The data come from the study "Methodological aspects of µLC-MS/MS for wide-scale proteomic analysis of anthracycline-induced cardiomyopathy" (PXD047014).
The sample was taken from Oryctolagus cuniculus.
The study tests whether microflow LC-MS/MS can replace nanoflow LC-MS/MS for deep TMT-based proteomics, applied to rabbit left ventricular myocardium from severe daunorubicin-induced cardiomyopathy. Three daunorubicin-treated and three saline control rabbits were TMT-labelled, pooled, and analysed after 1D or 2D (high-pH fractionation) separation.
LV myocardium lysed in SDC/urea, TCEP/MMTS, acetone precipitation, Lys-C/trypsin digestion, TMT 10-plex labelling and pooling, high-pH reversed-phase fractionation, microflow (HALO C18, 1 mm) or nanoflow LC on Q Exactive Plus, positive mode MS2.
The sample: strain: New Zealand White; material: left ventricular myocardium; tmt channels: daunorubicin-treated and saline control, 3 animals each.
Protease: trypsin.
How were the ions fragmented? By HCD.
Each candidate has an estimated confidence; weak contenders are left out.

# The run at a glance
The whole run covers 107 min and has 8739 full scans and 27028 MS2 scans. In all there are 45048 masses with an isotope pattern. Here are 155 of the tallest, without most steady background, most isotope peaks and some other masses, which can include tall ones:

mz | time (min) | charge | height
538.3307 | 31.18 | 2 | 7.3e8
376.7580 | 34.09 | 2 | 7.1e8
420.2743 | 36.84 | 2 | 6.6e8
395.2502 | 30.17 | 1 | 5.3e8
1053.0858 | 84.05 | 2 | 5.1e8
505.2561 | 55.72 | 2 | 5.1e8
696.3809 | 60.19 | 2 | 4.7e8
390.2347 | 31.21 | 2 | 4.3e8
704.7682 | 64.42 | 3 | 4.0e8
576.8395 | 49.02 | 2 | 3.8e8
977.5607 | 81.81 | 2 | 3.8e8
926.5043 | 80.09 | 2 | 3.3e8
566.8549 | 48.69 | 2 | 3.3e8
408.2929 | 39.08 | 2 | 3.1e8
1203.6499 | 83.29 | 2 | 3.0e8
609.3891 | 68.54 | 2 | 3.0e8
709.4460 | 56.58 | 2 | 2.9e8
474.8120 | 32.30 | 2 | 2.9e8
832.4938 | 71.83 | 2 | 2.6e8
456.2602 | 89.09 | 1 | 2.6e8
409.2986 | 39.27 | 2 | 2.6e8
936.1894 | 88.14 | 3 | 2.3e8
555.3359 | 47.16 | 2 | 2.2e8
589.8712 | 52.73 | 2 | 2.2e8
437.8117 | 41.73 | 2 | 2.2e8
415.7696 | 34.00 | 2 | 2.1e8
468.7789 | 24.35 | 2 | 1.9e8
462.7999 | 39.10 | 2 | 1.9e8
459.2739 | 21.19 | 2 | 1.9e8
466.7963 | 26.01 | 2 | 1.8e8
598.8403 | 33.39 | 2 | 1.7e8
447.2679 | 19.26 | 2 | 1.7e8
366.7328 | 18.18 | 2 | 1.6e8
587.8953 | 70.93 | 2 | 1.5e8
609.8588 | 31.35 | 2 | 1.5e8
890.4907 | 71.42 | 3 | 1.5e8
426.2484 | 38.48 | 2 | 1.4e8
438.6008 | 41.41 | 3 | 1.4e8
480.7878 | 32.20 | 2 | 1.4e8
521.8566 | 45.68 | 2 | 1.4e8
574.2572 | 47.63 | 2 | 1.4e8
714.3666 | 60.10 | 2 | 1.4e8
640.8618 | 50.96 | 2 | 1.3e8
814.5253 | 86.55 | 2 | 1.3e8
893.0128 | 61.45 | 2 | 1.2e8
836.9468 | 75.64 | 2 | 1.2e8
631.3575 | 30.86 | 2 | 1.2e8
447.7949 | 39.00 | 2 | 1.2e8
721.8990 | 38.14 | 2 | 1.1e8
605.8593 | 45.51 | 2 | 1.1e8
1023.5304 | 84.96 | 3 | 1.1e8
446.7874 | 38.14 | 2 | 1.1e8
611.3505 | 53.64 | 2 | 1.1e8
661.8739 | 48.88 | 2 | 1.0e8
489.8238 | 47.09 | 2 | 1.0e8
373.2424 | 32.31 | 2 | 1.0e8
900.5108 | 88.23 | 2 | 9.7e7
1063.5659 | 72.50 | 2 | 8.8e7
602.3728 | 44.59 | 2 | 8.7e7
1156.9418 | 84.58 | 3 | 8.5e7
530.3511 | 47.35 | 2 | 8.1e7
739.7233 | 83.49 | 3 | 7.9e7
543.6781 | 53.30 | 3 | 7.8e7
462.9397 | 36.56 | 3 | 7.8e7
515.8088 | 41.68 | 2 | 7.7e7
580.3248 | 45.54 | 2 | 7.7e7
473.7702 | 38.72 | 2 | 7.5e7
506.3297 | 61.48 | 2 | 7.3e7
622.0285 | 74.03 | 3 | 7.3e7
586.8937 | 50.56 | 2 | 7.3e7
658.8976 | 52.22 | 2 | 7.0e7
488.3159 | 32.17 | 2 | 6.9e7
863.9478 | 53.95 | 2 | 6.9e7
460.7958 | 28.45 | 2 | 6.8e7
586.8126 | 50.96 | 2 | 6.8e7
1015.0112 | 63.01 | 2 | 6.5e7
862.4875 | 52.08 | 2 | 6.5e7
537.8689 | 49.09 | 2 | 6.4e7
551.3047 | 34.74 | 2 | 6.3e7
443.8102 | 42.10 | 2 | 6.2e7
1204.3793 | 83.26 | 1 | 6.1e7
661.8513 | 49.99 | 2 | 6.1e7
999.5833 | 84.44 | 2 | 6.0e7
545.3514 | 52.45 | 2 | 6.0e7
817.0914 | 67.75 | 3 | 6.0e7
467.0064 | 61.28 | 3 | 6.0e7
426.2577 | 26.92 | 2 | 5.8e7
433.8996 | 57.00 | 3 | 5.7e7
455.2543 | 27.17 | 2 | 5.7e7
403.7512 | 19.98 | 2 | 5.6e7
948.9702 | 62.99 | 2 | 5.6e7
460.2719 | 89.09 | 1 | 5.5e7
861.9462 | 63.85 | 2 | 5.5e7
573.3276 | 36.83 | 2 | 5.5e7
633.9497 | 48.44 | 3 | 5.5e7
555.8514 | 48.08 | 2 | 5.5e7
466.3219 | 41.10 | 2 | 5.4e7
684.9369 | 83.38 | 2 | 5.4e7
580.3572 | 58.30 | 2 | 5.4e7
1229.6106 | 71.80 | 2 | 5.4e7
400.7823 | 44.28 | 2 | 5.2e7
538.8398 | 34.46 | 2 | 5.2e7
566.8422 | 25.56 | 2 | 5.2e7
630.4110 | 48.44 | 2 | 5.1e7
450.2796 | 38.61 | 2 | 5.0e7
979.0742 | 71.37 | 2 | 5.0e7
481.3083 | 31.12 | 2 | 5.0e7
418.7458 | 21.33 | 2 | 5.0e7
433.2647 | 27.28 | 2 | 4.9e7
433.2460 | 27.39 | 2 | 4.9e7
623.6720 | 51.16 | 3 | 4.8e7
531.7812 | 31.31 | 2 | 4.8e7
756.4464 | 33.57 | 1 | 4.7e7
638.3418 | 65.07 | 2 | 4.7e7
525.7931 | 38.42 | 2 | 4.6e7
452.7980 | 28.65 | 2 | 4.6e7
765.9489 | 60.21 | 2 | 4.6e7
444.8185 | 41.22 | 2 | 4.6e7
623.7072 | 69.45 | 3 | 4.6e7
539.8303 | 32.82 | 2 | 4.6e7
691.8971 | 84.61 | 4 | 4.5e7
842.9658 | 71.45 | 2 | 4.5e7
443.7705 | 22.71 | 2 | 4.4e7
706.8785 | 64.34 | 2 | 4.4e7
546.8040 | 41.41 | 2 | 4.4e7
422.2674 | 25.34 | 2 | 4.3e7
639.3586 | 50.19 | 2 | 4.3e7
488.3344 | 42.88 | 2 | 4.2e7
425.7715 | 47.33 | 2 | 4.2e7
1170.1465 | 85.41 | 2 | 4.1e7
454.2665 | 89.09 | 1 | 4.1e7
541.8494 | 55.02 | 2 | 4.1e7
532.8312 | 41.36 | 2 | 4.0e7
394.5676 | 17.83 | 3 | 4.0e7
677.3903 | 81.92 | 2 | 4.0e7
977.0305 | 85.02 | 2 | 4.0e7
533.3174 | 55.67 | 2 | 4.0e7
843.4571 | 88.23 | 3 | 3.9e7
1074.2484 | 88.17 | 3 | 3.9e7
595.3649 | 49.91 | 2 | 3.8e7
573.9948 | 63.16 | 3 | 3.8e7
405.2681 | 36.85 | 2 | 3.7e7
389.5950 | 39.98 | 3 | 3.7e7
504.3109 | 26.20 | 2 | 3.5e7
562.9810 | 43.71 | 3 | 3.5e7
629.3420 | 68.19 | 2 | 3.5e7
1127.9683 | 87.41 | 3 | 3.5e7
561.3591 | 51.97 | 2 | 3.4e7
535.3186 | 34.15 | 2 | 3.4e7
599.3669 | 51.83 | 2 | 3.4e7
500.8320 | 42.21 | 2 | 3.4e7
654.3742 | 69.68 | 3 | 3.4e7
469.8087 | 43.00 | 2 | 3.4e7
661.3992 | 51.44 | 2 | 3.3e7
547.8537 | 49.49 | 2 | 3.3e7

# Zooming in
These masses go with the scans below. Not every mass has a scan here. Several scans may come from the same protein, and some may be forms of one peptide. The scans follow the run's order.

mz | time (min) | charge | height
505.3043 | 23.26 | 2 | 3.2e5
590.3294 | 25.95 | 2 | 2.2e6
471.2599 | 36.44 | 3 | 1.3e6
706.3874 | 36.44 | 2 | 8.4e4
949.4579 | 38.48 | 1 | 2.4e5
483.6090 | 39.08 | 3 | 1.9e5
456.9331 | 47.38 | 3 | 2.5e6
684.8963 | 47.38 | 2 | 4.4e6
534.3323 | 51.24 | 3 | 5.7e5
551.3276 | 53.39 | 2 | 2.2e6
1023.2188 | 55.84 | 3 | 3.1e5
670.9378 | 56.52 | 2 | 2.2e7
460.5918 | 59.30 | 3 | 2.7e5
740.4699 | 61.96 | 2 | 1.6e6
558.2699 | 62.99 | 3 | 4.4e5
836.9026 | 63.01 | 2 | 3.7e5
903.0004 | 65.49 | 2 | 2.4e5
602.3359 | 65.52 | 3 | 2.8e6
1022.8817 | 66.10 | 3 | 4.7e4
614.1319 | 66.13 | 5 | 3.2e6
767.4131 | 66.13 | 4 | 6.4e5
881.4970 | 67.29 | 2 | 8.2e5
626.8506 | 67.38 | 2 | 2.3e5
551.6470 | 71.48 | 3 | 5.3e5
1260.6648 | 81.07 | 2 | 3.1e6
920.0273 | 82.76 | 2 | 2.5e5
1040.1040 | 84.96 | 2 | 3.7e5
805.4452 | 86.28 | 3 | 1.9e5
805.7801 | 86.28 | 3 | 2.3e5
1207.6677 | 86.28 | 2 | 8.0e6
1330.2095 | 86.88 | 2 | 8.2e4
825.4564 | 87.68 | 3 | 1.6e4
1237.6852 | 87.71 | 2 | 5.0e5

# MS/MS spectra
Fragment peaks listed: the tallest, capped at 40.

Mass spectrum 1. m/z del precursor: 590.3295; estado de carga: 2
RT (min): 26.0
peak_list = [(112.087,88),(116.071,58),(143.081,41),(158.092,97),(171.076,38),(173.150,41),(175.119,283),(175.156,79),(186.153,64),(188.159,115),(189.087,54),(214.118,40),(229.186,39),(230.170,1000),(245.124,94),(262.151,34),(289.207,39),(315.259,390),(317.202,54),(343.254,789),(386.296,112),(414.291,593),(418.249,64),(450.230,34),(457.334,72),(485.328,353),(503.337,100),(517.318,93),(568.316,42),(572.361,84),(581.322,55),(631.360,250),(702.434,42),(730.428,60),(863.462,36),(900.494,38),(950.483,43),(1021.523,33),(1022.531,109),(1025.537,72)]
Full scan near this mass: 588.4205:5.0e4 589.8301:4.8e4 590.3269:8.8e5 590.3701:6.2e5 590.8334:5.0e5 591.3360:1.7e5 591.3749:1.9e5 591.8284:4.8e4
Matched peaks:
mz,ion
175.12,y1
262.15,y2
450.23,y4
863.46,y8
317.20,b1
418.25,b2
517.32,b3
631.36,b4
730.43,b5
158.09,y1-NH3
245.12,y2-NH3
900.49,b7-H2O
289.21,a1
702.43,a5
581.32,parent-H2O^2+
112.09,Imm-R-NH3
230.17,intact tag
Shortlist: {"(tmt)-STVNVSTSR": "99%"}

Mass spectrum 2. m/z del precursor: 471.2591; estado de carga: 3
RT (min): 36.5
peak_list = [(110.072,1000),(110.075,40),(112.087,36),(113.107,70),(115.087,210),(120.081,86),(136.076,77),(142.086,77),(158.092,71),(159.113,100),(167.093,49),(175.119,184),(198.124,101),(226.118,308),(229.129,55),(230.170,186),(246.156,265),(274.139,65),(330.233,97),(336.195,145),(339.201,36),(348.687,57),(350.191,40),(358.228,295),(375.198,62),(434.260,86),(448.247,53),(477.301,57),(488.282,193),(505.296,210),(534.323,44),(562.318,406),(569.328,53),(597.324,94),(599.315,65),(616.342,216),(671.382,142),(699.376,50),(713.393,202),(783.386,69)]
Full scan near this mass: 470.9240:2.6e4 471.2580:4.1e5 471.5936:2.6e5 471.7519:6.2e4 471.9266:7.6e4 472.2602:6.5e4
Matched peaks:
mz,ion
175.12,y1
246.16,y2
375.20,y3
488.28,y4
616.34,y5
713.39,y6
358.23,b1
505.30,b2
562.32,b3
699.38,b4
350.19,b4^2+
158.09,y1-NH3
229.13,y2-NH3
599.32,y5-NH3
348.69,y6-NH3^2+
330.23,a1
477.30,a2
534.32,a3
671.38,a4
198.12,internal PQ-CO
226.12,internal PQ
339.20,internal PQI
110.07,Imm-H
112.09,Imm-R-NH3
120.08,Imm-F
230.17,intact tag
Shortlist: {"(tmt)-QFGHPQIEAR": "99%"}

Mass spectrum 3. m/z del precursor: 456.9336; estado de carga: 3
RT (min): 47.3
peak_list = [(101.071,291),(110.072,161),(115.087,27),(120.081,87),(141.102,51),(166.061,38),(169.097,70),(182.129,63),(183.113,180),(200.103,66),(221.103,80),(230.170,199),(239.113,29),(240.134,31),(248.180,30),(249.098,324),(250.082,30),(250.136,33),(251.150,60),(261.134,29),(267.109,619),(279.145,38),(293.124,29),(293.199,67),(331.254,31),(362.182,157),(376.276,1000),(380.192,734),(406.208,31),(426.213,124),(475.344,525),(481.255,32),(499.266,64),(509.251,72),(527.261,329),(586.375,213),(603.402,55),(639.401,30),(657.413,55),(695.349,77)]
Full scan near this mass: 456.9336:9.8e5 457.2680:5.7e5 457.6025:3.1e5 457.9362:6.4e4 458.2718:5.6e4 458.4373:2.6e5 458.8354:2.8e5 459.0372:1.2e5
Matched peaks:
mz,ion
376.28,y1
475.34,y2
603.40,y3
267.11,b2
380.19,b3
527.26,b4
695.35,b6
586.38,y3-NH3
657.41,y4-NH3
249.10,b2-H2O
362.18,b3-H2O
509.25,b4-H2O
239.11,a2
499.27,a4
141.10,internal PA-CO
169.10,internal PA
200.10,internal AQ
240.13,internal PAA
251.15,internal HL
101.07,Imm-Q
110.07,Imm-H
120.08,Imm-F
230.17,intact tag
Shortlist: {"EHLFPAAQVK(tmt)": "99%"}

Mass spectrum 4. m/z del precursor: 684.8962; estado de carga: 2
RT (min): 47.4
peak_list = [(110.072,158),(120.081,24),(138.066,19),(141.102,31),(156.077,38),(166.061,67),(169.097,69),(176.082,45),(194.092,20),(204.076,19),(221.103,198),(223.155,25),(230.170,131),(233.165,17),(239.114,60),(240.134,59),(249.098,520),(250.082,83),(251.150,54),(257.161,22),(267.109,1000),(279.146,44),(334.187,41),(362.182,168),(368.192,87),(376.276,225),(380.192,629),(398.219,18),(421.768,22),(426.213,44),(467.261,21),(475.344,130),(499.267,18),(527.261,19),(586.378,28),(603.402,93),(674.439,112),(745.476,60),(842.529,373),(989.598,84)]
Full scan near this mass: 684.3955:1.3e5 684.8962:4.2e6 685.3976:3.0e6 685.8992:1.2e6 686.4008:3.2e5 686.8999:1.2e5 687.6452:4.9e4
Same neutral mass as scan 3, at another charge and at about the same time. The peaks in common include that scan's b2, b3, b4, y1, y2 and y3.
Matched peaks:
mz,ion
376.28,y1
475.34,y2
603.40,y3
674.44,y4
745.48,y5
842.53,y6
421.77,y6^2+
989.60,y7
267.11,b2
380.19,b3
527.26,b4
586.38,y3-NH3
249.10,b2-H2O
362.18,b3-H2O
239.11,a2
499.27,a4
141.10,internal PA-CO
169.10,internal PA
223.16,internal HL-CO
240.13,internal PAA
251.15,internal HL
368.19,internal PAAQ
398.22,internal HLF
467.26,internal PAAQV
110.07,Imm-H
120.08,Imm-F
230.17,intact tag
Shortlist: {"EHLFPAAQVK(tmt)": "99%"}

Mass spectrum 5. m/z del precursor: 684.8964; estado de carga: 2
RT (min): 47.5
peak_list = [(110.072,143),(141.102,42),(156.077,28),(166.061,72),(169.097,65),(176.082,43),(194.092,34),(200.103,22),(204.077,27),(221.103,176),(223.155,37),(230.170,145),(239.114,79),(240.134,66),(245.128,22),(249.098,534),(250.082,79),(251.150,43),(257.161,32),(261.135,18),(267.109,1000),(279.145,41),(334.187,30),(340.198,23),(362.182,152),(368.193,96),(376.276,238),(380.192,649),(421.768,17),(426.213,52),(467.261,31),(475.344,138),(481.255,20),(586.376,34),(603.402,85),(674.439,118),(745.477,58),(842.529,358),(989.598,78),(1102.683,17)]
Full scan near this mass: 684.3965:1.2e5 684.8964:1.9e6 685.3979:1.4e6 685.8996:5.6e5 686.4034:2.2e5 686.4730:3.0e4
The same precursor as scan 4 and at about the same time. Recurring here: that scan's y1, y2, y3, y4, y5, y6, y6^2+ and y7.
Matched peaks:
mz,ion
376.28,y1
475.34,y2
603.40,y3
674.44,y4
745.48,y5
842.53,y6
421.77,y6^2+
989.60,y7
1102.68,y8
267.11,b2
380.19,b3
586.38,y3-NH3
249.10,b2-H2O
362.18,b3-H2O
239.11,a2
141.10,internal PA-CO
169.10,internal PA
200.10,internal AQ
223.16,internal HL-CO
240.13,internal PAA
245.13,internal FP
251.15,internal HL
368.19,internal PAAQ
467.26,internal PAAQV
110.07,Imm-H
230.17,intact tag
Shortlist: {"EHLFPAAQVK(tmt)": "99%"}

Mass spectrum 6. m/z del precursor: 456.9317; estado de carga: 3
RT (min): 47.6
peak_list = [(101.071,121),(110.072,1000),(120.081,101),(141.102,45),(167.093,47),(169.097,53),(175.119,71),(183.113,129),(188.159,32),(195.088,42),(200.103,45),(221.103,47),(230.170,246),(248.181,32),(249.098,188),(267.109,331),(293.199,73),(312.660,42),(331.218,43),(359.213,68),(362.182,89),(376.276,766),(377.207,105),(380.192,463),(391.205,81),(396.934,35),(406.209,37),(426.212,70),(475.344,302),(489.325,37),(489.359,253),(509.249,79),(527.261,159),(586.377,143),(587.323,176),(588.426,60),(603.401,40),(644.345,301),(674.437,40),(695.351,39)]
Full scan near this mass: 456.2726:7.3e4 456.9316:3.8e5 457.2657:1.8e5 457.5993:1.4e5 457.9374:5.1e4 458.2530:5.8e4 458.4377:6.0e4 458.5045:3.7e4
Same neutral mass as scan 4, at another charge and at about the same time. The peaks in common include that scan's b2, b3, b4, y1, y2, y3 and y4.
Matched peaks:
mz,ion
376.28,y1
475.34,y2
603.40,y3
674.44,y4
267.11,b2
380.19,b3
527.26,b4
312.66,b5^2+
695.35,b6
586.38,y3-NH3
249.10,b2-H2O
362.18,b3-H2O
509.25,b4-H2O
141.10,internal PA-CO
169.10,internal PA
200.10,internal AQ
101.07,Imm-Q
110.07,Imm-H
120.08,Imm-F
230.17,intact tag
Shortlist: {"EHLFPAAQVK(tmt)": "99%"}

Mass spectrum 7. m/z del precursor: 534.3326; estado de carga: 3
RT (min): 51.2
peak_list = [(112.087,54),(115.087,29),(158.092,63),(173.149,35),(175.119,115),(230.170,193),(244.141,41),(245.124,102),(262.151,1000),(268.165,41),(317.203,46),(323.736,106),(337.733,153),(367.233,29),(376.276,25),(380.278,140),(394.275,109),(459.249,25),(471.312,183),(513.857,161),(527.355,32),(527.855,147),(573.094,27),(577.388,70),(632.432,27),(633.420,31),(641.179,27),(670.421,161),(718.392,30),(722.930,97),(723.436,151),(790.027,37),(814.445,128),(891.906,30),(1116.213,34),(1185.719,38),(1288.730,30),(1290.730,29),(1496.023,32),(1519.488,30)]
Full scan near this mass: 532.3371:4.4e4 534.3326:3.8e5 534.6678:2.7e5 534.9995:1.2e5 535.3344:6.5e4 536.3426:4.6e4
Matched peaks:
mz,ion
175.12,y1
262.15,y2
814.45,y8
317.20,b1
337.73,b2^2+
394.28,b3^2+
471.31,b5^2+
527.86,b6^2+
577.39,b7^2+
670.42,b9^2+
158.09,y1-NH3
244.14,y2-H2O
245.12,y2-NH3
268.17,internal LPG
367.23,internal PGIV
112.09,Imm-R-NH3
230.17,intact tag
Shortlist: {"(tmt)-SK(tmt)LPGIVADSR": "99%"}

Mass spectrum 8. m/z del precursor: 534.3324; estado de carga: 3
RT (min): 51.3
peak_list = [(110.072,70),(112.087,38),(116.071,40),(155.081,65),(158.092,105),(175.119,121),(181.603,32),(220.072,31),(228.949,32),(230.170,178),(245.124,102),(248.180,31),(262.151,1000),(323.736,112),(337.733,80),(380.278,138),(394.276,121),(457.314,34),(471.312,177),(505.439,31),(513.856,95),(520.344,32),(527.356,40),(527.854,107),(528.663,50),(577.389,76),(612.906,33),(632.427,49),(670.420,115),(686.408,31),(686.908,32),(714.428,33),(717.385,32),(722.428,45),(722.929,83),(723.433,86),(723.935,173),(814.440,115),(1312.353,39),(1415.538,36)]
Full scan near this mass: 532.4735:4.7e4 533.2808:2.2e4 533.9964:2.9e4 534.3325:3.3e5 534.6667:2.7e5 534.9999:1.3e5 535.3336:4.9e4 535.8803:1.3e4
The same precursor as scan 7 and at about the same time. Recurring here: scan 7's b3^2+, b5^2+, b6^2+, b7^2+, b9^2+, y1, y2 and y8.
Matched peaks:
mz,ion
175.12,y1
262.15,y2
717.39,y7
814.44,y8
337.73,b2^2+
394.28,b3^2+
471.31,b5^2+
527.85,b6^2+
577.39,b7^2+
612.91,b8^2+
670.42,b9^2+
158.09,y1-NH3
245.12,y2-NH3
155.08,internal PG
112.09,Imm-R-NH3
230.17,intact tag
Shortlist: {"(tmt)-SK(tmt)LPGIVADSR": "99%"}

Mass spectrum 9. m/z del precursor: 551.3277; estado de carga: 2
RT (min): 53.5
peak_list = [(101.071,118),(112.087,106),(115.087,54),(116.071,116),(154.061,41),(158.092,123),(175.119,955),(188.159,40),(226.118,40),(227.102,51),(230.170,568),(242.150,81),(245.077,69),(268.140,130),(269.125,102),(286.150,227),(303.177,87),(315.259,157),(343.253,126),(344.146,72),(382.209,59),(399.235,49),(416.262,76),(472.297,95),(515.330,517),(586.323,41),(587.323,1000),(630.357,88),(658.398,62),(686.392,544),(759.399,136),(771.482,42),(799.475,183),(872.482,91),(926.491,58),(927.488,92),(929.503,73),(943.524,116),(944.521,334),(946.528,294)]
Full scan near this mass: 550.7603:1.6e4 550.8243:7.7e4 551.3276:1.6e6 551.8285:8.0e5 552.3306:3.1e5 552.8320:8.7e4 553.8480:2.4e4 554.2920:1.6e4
Matched peaks:
mz,ion
175.12,y1
303.18,y2
416.26,y3
515.33,y4
630.36,y5
759.40,y6
343.25,b1
472.30,b2
587.32,b3
686.39,b4
799.48,b5
158.09,y1-NH3
286.15,y2-NH3
399.24,y3-NH3
315.26,a1
658.40,a4
771.48,a5
242.15,internal LQ
245.08,internal ED
344.15,internal EDV
101.07,Imm-Q
112.09,Imm-R-NH3
230.17,intact tag
Shortlist: {"(tmt)-IEDVLQR": "95%"}

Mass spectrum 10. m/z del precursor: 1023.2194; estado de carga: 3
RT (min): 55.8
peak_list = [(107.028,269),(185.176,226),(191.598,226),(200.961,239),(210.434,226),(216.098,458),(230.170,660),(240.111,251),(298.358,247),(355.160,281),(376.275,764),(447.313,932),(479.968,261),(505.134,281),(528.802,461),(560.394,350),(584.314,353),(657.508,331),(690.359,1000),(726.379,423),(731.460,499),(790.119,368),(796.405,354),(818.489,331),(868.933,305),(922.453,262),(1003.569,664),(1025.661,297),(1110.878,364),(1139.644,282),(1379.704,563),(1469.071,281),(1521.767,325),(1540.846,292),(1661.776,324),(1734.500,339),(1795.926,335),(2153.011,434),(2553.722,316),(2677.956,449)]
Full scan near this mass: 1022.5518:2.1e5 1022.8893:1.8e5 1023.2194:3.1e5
Matched peaks:
mz,ion
376.28,y1
447.31,y2
560.39,y3
731.46,y5
818.49,y6
1003.57,y8
584.31,b8^2+
1379.70,b10
690.36,b10^2+
1521.77,b12
868.93,b14^2+
796.41,b13-NH3^2+
216.10,internal SQ
355.16,internal PDAA
230.17,intact tag
Shortlist: {"(tmt)-RPDVVENQPDAASQLNVNASGNLAK(tmt) at M+2": "85%", "something else": "15%"}

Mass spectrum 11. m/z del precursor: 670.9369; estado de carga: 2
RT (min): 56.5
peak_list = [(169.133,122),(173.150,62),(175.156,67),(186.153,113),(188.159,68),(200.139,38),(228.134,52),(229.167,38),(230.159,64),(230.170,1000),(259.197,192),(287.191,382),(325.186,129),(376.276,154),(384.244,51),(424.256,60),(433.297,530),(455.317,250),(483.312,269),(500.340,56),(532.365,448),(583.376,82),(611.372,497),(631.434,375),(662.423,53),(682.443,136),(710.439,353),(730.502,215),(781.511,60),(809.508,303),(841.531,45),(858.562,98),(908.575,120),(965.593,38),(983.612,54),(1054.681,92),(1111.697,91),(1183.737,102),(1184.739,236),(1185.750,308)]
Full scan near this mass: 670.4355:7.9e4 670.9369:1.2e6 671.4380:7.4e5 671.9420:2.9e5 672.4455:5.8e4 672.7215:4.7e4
Matched peaks:
mz,ion
376.28,y1
433.30,y2
532.37,y3
631.43,y4
730.50,y5
858.56,y6
1054.68,y8
287.19,b1
384.24,b2
483.31,b3
611.37,b4
710.44,b5
809.51,b6
908.58,b7
965.59,b8
841.53,y6-NH3
259.20,a1
455.32,a3
583.38,a4
682.44,a5
781.51,a6
662.42,parent-NH3^2+
200.14,internal VQ-CO
228.13,internal VQ
325.19,internal PVQ
424.26,internal PVQV
230.17,intact tag
Shortlist: {"(tmt)-GPVQVVVGK(tmt)": "99%"}

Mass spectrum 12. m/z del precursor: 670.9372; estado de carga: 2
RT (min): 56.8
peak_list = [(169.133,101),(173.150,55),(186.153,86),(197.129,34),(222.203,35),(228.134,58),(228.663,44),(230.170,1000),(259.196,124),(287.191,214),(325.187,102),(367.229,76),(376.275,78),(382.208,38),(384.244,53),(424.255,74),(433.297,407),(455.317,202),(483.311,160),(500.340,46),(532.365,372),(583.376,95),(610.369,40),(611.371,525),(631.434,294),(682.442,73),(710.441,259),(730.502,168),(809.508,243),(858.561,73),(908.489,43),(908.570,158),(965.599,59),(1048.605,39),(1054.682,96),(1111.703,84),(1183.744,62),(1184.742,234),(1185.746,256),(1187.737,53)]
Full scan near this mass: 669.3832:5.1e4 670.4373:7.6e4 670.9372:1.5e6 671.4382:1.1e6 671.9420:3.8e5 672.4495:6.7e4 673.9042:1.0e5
Same precursor as scan 11 and at about the same time. Recurring here: scan 11's b8, y1, y2, y3, y4, y5, y6 and y8.
Matched peaks:
mz,ion
376.28,y1
433.30,y2
532.37,y3
631.43,y4
730.50,y5
858.56,y6
1054.68,y8
287.19,b1
384.24,b2
483.31,b3
611.37,b4
710.44,b5
809.51,b6
908.57,b7
965.60,b8
259.20,a1
455.32,a3
583.38,a4
682.44,a5
169.13,internal PV-CO
197.13,internal PV
228.13,internal VQ
325.19,internal PVQ
424.26,internal PVQV
230.17,intact tag
Shortlist: {"(tmt)-GPVQVVVGK(tmt)": "99%"}

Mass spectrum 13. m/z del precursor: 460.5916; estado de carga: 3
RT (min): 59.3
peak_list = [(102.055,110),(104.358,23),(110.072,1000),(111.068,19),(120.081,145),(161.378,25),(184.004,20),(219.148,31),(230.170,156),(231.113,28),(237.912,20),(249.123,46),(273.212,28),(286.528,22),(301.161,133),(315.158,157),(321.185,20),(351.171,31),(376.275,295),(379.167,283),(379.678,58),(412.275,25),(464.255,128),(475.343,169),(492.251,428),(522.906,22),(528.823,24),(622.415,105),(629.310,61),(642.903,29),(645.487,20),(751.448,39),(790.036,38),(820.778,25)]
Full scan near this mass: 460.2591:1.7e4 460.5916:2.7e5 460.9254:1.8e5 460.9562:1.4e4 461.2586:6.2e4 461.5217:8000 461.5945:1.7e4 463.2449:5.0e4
Matched peaks:
mz,ion
376.28,y1
475.34,y2
622.42,y3
751.45,y4
379.17,b1
492.25,b2
629.31,b3
315.16,b3^2+
379.68,b4^2+
351.17,a1
464.26,a2
102.06,Imm-E
110.07,Imm-H
120.08,Imm-F
230.17,intact tag
Shortlist: {"(tmt)-C(mmts)LHEFVK(tmt)": "99%"}

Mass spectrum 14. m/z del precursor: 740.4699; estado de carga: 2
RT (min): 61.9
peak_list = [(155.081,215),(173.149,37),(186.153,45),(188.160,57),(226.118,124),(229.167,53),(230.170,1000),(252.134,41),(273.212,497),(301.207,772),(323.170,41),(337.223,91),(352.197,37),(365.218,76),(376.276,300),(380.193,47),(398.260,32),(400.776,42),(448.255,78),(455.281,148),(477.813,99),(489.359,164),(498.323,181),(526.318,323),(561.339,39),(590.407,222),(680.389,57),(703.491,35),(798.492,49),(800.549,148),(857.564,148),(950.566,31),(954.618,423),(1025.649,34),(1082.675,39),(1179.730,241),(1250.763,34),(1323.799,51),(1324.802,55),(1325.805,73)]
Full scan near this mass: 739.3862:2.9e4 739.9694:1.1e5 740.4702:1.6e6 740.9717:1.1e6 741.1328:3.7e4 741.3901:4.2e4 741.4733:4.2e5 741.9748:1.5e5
Matched peaks:
mz,ion
376.28,y1
489.36,y2
590.41,y3
703.49,y4
800.55,y5
400.78,y5^2+
857.56,y6
954.62,y7
477.81,y7^2+
1025.65,y8
1082.68,y9
1179.73,y10
301.21,b1
398.26,b2
455.28,b3
526.32,b4
680.39,b6
273.21,a1
498.32,a4
155.08,internal PG
226.12,internal PGA
252.13,internal PGP
323.17,internal PGAP
365.22,internal PGPL
380.19,internal PGAPG
230.17,intact tag
Shortlist: {"(tmt)-APGAPGPLTLK(tmt)": "99%"}

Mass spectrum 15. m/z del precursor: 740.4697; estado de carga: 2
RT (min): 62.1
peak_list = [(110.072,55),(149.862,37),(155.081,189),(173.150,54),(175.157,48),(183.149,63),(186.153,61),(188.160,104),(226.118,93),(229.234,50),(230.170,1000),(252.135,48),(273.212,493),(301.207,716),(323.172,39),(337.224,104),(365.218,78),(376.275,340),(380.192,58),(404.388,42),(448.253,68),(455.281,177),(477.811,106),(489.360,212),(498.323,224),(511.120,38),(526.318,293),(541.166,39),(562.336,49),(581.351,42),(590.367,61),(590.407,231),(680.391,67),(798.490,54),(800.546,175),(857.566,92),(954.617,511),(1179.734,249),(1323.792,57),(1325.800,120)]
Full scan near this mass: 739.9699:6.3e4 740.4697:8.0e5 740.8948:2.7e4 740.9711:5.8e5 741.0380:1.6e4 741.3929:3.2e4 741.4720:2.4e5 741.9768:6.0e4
The same precursor as scan 14 and at about the same time. The peaks in common include scan 14's y1, y2, y3, y5, y6, y7, y7^2+ and y10.
Matched peaks:
mz,ion
376.28,y1
489.36,y2
590.41,y3
800.55,y5
857.57,y6
954.62,y7
477.81,y7^2+
1179.73,y10
590.37,y10^2+
301.21,b1
455.28,b3
526.32,b4
680.39,b6
273.21,a1
498.32,a4
155.08,internal PG
226.12,internal PGA
252.14,internal PGP
323.17,internal PGAP
365.22,internal PGPL
380.19,internal PGAPG
230.17,intact tag
Shortlist: {"(tmt)-APGAPGPLTLK(tmt)": "99%"}

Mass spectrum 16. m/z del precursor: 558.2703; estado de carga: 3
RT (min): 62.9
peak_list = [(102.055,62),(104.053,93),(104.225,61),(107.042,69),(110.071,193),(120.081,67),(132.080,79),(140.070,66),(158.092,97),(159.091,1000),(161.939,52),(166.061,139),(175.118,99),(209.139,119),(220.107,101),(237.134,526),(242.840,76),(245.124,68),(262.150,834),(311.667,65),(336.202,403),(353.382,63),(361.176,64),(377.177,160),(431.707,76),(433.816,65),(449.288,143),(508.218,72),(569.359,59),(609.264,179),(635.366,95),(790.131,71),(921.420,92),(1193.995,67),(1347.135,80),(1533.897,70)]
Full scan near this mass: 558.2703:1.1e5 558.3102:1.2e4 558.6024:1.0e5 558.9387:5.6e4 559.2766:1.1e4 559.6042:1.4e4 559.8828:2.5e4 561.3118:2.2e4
Matched peaks:
mz,ion
175.12,y1
262.15,y2
377.18,y3
508.22,y4
609.26,y5
237.13,b2
336.20,b3
449.29,b4
635.37,b5
158.09,y1-NH3
245.12,y2-NH3
209.14,a2
102.06,Imm-E
104.05,Imm-M
110.07,Imm-H
159.09,Imm-W
Shortlist: {"VHVLWWNETMDSR": "99%"}

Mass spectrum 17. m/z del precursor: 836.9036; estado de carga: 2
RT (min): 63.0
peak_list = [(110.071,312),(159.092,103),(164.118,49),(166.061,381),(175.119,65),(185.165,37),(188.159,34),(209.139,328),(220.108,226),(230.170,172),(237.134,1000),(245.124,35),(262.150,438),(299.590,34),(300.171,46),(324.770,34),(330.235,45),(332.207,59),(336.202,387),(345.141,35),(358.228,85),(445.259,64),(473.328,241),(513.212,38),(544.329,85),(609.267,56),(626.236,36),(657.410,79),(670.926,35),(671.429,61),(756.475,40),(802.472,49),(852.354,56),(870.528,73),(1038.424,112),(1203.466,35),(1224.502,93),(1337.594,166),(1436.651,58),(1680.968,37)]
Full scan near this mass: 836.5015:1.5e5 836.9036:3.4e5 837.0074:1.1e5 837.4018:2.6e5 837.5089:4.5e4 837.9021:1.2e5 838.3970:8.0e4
The same neutral mass as scan 16, at another charge and at about the same time. The peaks in common include that scan's b2, b3, y1, y2 and y5.
Matched peaks:
mz,ion
175.12,y1
262.15,y2
609.27,y5
852.35,y7
1038.42,y8
1224.50,y9
1337.59,y10
1436.65,y11
237.13,b2
336.20,b3
245.12,y2-NH3
209.14,a2
300.17,internal LW
345.14,internal NET
110.07,Imm-H
159.09,Imm-W
Shortlist: {"VHVLWWNETMDSR": "99%"}

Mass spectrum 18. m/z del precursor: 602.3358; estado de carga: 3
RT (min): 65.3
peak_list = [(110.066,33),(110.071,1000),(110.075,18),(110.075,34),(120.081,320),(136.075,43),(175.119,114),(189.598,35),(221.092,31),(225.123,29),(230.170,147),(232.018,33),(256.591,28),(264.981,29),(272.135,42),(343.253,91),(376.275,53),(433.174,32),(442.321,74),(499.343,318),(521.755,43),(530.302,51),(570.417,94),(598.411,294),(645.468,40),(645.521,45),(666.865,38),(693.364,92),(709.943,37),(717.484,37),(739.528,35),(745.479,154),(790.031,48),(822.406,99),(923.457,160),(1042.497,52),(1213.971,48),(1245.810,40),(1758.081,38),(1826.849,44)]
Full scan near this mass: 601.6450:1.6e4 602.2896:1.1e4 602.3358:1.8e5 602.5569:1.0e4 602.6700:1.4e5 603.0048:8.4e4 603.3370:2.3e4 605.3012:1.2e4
Matched peaks:
mz,ion
175.12,y1
530.30,y5
693.36,y6
822.41,y7
923.46,y8
343.25,b1
442.32,b2
499.34,b3
598.41,b4
745.48,b5
666.87,b10^2+
272.14,y2-NH3
1042.50,y9-H2O
521.76,y9-H2O^2+
570.42,a4
717.48,a5
221.09,internal YG
110.07,Imm-H
120.08,Imm-F
136.08,Imm-Y
230.17,intact tag
Shortlist: {"(tmt)-LVGVFHTEYGALNR": "99%"}

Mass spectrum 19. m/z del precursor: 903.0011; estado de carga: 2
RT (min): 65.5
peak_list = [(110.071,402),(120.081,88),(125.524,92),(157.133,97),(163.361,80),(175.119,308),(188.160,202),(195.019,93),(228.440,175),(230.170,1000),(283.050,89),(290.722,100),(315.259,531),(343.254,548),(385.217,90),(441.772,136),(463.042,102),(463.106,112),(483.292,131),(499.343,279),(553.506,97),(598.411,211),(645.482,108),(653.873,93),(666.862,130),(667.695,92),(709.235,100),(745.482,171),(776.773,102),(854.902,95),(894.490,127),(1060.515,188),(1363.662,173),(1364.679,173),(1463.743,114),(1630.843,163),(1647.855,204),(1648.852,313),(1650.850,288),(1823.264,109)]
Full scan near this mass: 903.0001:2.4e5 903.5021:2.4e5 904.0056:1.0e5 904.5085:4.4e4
The same neutral mass as scan 18, in a different charge state and at about the same time. Recurring here: scan 18's b1, b3, b4, b5, b10^2+ and y1.
Matched peaks:
mz,ion
175.12,y1
1060.52,y9
1363.66,y12
343.25,b1
499.34,b3
598.41,b4
745.48,b5
666.86,b10^2+
385.22,y3-NH3
483.29,b7-H2O^2+
315.26,a1
894.49,parent-NH3^2+
110.07,Imm-H
120.08,Imm-F
230.17,intact tag
Shortlist: {"(tmt)-LVGVFHTEYGALNR": "99%"}

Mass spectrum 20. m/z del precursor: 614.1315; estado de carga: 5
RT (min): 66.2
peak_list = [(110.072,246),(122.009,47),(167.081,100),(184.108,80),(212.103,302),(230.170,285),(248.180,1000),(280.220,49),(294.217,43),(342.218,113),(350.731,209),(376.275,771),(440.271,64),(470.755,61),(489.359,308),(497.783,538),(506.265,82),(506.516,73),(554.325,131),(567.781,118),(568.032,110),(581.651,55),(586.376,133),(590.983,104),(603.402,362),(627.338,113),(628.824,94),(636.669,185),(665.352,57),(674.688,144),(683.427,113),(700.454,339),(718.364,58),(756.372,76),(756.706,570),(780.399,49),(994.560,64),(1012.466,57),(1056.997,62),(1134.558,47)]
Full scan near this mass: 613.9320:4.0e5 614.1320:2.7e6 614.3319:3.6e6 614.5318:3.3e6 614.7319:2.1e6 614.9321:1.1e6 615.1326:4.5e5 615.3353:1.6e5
Matched peaks:
mz,ion
376.28,y1
489.36,y2
603.40,y3
700.45,y4
350.73,y4^2+
294.22,b1^2+
586.38,y3-NH3
683.43,y4-NH3
342.22,y4-NH3^2+
230.17,intact tag
Shortlist: {"(tmt)-K(tmt)YSSC(mmts)STIFLDDSTVSQPNLK(tmt)": "85%", "something else": "15%"}

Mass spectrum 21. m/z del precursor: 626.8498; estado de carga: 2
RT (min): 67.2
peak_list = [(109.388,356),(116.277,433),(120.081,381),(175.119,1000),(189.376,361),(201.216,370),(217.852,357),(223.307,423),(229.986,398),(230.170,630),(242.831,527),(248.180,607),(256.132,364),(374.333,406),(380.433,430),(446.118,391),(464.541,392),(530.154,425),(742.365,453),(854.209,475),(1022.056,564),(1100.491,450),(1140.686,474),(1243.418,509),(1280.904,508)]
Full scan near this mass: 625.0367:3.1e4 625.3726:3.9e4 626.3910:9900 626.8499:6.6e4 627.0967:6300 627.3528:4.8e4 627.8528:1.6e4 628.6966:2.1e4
Matched peaks: no assignments
Shortlist: no confident match

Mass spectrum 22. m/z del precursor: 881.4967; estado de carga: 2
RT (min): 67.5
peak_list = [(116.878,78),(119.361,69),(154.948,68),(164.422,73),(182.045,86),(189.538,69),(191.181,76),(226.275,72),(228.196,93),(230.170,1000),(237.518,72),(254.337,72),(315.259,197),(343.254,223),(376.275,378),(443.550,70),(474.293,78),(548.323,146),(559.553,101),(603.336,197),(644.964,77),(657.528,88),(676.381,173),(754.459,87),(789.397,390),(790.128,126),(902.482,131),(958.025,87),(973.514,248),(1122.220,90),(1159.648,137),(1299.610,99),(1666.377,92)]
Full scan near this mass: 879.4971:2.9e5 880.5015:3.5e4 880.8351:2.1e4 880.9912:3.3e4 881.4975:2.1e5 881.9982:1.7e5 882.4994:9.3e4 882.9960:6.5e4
Matched peaks:
mz,ion
376.28,y1
548.32,y3
676.38,y4
1159.65,y9
343.25,b1
474.29,b2
603.34,b3
789.40,b5
902.48,b6
973.51,b7
315.26,a1
230.17,intact tag
Shortlist: {"(tmt)-LMEADIAIQGDK(tmt)": "99%"}

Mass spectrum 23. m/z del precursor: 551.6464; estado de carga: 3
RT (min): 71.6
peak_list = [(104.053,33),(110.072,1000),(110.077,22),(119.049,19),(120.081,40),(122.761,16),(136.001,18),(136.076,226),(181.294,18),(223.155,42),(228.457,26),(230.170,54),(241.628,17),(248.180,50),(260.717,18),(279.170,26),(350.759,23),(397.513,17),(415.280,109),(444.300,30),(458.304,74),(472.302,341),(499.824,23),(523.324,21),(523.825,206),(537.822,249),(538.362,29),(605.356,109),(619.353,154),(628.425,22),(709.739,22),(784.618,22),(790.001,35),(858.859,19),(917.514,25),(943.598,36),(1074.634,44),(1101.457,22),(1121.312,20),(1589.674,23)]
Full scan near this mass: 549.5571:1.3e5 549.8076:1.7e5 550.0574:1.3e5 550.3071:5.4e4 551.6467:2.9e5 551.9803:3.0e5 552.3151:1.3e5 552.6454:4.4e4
Matched peaks:
mz,ion
279.17,y2
350.76,b2^2+
415.28,b3^2+
943.60,b4
472.30,b4^2+
1074.63,b5
537.82,b5^2+
619.35,b6^2+
104.05,Imm-M
110.07,Imm-H
120.08,Imm-F
136.08,Imm-Y
230.17,intact tag
Shortlist: {"(tmt)-K(tmt)LENMYHLF": "98%"}

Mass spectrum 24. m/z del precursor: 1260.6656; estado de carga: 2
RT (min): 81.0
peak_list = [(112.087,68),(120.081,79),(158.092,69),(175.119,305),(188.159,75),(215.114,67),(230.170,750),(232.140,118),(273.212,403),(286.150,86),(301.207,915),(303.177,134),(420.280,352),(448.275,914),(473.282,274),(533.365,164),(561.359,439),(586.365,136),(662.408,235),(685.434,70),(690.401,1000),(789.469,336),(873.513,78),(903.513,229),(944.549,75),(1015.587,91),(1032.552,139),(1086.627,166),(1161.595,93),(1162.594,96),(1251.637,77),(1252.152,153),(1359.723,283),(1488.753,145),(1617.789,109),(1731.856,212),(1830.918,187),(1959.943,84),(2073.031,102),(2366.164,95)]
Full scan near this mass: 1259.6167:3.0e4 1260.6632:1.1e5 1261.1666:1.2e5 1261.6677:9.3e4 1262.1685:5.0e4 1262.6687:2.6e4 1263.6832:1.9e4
Matched peaks:
mz,ion
175.12,y1
232.14,y2
303.18,y3
473.28,y5
586.37,y6
685.43,y7
873.51,y9
944.55,y10
1015.59,y11
1086.63,y12
1359.72,y15
1488.75,y16
1731.86,y18
1830.92,y19
1959.94,y20
2073.03,y21
301.21,b1
448.28,b2
561.36,b3
690.40,b4
789.47,b5
903.51,b6
1032.55,b7
1161.60,b8
158.09,y1-NH3
215.11,y2-NH3
286.15,y3-NH3
273.21,a1
420.28,a2
533.37,a3
662.41,a4
1252.15,parent-NH3^2+
112.09,Imm-R-NH3
120.08,Imm-F
230.17,intact tag
1162.59,b8 iso1
Shortlist: {"(tmt)-AFLEVNEEGSEAAASTVIGIAGR": "99%"}

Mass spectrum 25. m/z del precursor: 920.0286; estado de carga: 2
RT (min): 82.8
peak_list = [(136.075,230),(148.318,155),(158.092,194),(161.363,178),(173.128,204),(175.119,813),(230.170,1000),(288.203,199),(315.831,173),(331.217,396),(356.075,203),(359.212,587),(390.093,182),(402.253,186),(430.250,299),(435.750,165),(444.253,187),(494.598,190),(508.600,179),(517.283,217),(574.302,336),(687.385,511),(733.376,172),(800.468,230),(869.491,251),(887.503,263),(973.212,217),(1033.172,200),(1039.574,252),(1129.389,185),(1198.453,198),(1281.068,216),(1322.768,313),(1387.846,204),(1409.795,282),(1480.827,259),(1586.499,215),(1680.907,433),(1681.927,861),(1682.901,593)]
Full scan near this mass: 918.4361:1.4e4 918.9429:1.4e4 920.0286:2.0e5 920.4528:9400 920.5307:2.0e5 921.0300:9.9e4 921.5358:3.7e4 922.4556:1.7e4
Matched peaks:
mz,ion
175.12,y1
288.20,y2
1039.57,y9
1322.77,y12
1409.80,y13
1480.83,y14
359.21,b1
430.25,b2
517.28,b3
574.30,b4
687.39,b5
800.47,b6
887.50,b7
158.09,y1-NH3
869.49,b7-H2O
331.22,a1
402.25,a2
136.08,Imm-Y
230.17,intact tag
Shortlist: {"(tmt)-EASGLLSLSSTLYLR": "99%"}

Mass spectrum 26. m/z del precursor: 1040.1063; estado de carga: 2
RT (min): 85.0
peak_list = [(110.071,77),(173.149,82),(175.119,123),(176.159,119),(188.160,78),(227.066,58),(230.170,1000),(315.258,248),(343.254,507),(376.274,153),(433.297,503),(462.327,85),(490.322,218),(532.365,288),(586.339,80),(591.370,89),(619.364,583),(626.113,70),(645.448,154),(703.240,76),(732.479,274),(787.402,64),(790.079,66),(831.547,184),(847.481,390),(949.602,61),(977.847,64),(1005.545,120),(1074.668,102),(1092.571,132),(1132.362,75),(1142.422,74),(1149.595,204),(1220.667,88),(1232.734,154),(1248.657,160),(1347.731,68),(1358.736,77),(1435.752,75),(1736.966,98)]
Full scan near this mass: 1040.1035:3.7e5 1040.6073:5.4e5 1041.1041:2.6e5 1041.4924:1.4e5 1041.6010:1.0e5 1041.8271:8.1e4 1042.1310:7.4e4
Matched peaks:
mz,ion
376.27,y1
433.30,y2
532.37,y3
645.45,y4
732.48,y5
831.55,y6
1074.67,y9
1232.73,y11
1736.97,y15
343.25,b1
490.32,b2
619.36,b3
847.48,b5
1005.55,b7
1092.57,b8
1149.60,b9
1248.66,b10
1347.73,b11
315.26,a1
462.33,a2
591.37,a3
1220.67,a10
230.17,intact tag
Shortlist: {"(tmt)-LFEIDSASGVVSLVGK(tmt)": "99%"}

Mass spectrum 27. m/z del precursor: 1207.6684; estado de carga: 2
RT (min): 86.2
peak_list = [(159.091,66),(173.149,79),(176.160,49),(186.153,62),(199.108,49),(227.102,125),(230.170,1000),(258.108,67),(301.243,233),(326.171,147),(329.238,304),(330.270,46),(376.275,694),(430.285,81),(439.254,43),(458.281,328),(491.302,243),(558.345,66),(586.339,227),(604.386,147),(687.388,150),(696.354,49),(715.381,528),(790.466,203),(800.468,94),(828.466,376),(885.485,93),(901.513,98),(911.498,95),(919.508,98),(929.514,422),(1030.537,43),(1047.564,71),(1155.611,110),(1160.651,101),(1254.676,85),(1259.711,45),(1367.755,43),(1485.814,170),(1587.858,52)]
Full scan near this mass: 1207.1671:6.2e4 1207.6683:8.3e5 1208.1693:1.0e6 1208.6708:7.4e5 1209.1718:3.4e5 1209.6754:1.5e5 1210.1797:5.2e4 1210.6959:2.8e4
Matched peaks:
mz,ion
376.28,y1
491.30,y2
604.39,y3
790.47,y4
919.51,y5
1047.56,y6
1160.65,y7
1259.71,y8
1485.81,y10
329.24,b1
458.28,b2
586.34,b3
715.38,b4
828.47,b5
929.51,b6
1155.61,b8
1254.68,b9
1367.76,b10
1030.54,y6-NH3
911.50,b6-H2O
301.24,a1
430.29,a2
558.35,a3
687.39,a4
800.47,a5
901.51,a6
199.11,internal TP
227.10,internal PE
258.11,internal EQ
326.17,internal PEV
439.25,internal PEVL
696.35,internal PEVLQE
159.09,Imm-W
230.17,intact tag
Shortlist: {"(tmt)-VEQELTPEVLQEWLDK(tmt)": "99%"}

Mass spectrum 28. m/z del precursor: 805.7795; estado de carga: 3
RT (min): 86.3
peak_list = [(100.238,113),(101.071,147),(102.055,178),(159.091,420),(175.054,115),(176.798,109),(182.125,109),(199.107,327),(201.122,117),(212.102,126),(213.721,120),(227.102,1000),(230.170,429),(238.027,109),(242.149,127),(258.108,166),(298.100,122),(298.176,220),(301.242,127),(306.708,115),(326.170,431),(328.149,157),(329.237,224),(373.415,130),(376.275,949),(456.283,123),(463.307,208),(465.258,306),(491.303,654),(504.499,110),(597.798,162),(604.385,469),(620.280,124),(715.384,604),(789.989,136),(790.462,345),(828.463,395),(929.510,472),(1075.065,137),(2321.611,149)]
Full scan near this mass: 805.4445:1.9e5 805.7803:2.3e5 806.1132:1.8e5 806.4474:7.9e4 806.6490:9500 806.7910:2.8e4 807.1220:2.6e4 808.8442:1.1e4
Matched peaks:
mz,ion
376.28,y1
491.30,y2
604.39,y3
790.46,y4
329.24,b1
715.38,b4
828.46,b5
929.51,b6
301.24,a1
199.11,internal TP
227.10,internal PE
242.15,internal LQ
258.11,internal EQ
326.17,internal PEV
328.15,internal TPE
101.07,Imm-Q
102.06,Imm-E
159.09,Imm-W
230.17,intact tag
Shortlist: {"(tmt)-VEQELTPEVLQEWLDK(tmt) at M+1": "98%"}

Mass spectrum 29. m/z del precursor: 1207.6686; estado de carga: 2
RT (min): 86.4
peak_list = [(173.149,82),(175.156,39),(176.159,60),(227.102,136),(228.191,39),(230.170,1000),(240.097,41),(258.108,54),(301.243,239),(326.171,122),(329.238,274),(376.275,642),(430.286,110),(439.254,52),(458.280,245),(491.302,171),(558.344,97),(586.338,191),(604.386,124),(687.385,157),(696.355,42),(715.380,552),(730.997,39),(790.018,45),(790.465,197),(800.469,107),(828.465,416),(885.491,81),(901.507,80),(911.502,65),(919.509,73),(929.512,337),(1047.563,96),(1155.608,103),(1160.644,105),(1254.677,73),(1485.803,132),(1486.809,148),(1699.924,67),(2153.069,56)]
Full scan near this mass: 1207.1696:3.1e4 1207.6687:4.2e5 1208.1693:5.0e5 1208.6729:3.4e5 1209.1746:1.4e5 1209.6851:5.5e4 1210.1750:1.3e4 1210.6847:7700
The same precursor as scan 27 and at about the same time. Recurring here: scan 27's y1, y2, y3, y4, y5, y6, y7 and y10.
Matched peaks:
mz,ion
376.28,y1
491.30,y2
604.39,y3
790.47,y4
919.51,y5
1047.56,y6
1160.64,y7
1485.80,y10
329.24,b1
458.28,b2
586.34,b3
715.38,b4
828.47,b5
929.51,b6
1155.61,b8
1254.68,b9
911.50,b6-H2O
301.24,a1
430.29,a2
558.34,a3
687.39,a4
800.47,a5
227.10,internal PE
240.10,internal EQ-H2O
258.11,internal EQ
326.17,internal PEV
439.25,internal PEVL
696.36,internal PEVLQE
230.17,intact tag
1486.81,y10 iso1
Shortlist: {"(tmt)-VEQELTPEVLQEWLDK(tmt)": "99%"}

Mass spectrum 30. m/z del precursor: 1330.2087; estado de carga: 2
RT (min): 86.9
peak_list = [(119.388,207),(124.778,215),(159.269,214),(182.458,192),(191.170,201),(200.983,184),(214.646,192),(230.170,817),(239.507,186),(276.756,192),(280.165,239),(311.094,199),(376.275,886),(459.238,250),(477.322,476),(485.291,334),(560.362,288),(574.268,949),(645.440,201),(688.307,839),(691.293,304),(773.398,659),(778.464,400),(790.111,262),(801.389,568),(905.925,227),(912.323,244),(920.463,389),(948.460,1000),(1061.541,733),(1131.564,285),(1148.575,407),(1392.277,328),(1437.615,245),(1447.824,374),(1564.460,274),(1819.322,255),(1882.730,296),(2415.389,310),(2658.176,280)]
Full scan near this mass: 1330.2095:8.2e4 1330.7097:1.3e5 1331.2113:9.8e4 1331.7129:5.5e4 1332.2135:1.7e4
Matched peaks:
mz,ion
376.28,y1
477.32,y2
459.24,b2
574.27,b3
688.31,b4
801.39,b5
948.46,b6
1061.54,b7
1148.58,b8
560.36,y3-CH4SO
778.46,y5-CH4SO
1447.82,y12-CH4SO
773.40,a5
920.46,a6
230.17,intact tag
Shortlist: {"(tmt)-DNDNIFLSPLSISTAFAM(ox)TK(tmt)": "90%"}

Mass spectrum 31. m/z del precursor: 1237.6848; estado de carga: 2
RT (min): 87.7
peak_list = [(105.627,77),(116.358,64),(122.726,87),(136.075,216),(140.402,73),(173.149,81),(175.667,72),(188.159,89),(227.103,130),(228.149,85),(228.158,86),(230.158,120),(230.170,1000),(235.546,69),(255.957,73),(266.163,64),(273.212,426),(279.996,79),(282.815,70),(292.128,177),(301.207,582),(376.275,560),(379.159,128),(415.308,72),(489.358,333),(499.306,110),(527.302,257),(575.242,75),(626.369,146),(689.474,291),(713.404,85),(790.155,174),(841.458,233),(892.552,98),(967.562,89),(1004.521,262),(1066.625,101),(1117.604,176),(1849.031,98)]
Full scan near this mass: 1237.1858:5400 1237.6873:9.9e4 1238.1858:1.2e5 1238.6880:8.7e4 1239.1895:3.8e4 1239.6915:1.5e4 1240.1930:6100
Matched peaks:
mz,ion
376.28,y1
489.36,y2
689.47,y4
967.56,y6
1066.63,y7
301.21,b1
527.30,b3
626.37,b4
713.40,b5
841.46,b6
1004.52,b7
1117.60,b8
273.21,a1
499.31,a3
227.10,internal PE
292.13,internal QY
379.16,internal SQY
136.08,Imm-Y
230.17,intact tag
Shortlist: {"(tmt)-APEVSQYIYQVYDSILK(tmt)": "99%"}

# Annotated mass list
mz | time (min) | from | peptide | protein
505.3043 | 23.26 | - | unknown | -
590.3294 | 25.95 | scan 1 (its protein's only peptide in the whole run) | (tmt)-STVNVSTSR | HMGN3 (rests on one peptide)
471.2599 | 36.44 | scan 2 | (tmt)-QFGHPQIEAR | SPTB
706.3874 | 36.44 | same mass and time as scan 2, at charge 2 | (tmt)-QFGHPQIEAR | SPTB
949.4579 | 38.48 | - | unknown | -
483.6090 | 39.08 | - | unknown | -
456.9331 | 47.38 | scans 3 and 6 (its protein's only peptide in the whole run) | EHLFPAAQVK(tmt) | ACADS (rests on one peptide)
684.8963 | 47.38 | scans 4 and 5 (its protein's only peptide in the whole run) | EHLFPAAQVK(tmt) | ACADS (rests on one peptide)
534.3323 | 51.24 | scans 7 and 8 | (tmt)-SK(tmt)LPGIVADSR | SERPINC1
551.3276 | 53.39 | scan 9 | (tmt)-IEDVLQR | SPTB
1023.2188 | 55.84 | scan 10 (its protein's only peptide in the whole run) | (tmt)-RPDVVENQPDAASQLNVNASGNLAK(tmt) at M+2 | MAT2B (rests on one peptide)
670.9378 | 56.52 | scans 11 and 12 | (tmt)-GPVQVVVGK(tmt) | PDIA4
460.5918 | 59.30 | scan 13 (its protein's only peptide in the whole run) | (tmt)-C(mmts)LHEFVK(tmt) | SH3GLB2 (rests on one peptide)
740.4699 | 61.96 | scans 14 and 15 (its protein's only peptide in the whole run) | (tmt)-APGAPGPLTLK(tmt) | ZYX (rests on one peptide)
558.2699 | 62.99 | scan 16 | VHVLWWNETMDSR | NIPSNAP3A
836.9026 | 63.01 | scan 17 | VHVLWWNETMDSR | NIPSNAP3A
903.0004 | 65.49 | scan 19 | (tmt)-LVGVFHTEYGALNR | NIPSNAP3A
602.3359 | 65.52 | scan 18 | (tmt)-LVGVFHTEYGALNR | NIPSNAP3A
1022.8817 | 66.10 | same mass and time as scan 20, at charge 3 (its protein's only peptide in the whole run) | (tmt)-K(tmt)YSSC(mmts)STIFLDDSTVSQPNLK(tmt) | CCNY (rests on one peptide)
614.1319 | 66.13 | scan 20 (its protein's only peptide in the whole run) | (tmt)-K(tmt)YSSC(mmts)STIFLDDSTVSQPNLK(tmt) | CCNY (rests on one peptide)
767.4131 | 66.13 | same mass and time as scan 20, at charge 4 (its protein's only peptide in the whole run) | (tmt)-K(tmt)YSSC(mmts)STIFLDDSTVSQPNLK(tmt) | CCNY (rests on one peptide)
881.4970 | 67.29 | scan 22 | (tmt)-LMEADIAIQGDK(tmt) | SPTB
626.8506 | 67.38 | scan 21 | unknown | -
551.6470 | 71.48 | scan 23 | (tmt)-K(tmt)LENMYHLF | SPTB
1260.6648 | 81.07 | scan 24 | (tmt)-AFLEVNEEGSEAAASTVIGIAGR | SERPINC1
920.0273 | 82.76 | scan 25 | (tmt)-EASGLLSLSSTLYLR | CLPTM1
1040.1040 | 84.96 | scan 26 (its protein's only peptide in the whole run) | (tmt)-LFEIDSASGVVSLVGK(tmt) | PCDH7 (rests on one peptide)
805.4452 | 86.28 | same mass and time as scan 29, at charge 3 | (tmt)-VEQELTPEVLQEWLDK(tmt) | SERPINC1
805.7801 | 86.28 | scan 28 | (tmt)-VEQELTPEVLQEWLDK(tmt) at M+1 | SERPINC1
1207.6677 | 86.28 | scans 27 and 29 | (tmt)-VEQELTPEVLQEWLDK(tmt) | SERPINC1
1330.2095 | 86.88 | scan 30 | (tmt)-DNDNIFLSPLSISTAFAM(ox)TK(tmt) | SERPINC1
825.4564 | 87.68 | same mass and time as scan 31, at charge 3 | (tmt)-APEVSQYIYQVYDSILK(tmt) | AP2B1
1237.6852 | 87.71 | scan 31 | (tmt)-APEVSQYIYQVYDSILK(tmt) | AP2B1

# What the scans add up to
- Scans 2, 9, 22 and 23: 4 peptides of Spectrin beta chain (SPTB, G1SD01). These scans cover residues 572-583, 708-717, 1488-1494 and 1639-1647 of its 2283 residues.
- Scans 7, 8, 24, 27, 28, 29 and 30: 4 peptides of Antithrombin-III (SERPINC1, G1SIK0). These scans cover residues 105-124, 328-343, 382-392 and 404-426 of its 465 residues.
- Scans 16, 17, 18 and 19: 2 peptides of Nipsnap homolog 3A (NIPSNAP3A, G1SU01). These scans cover residues 180-206 of its 247 residues.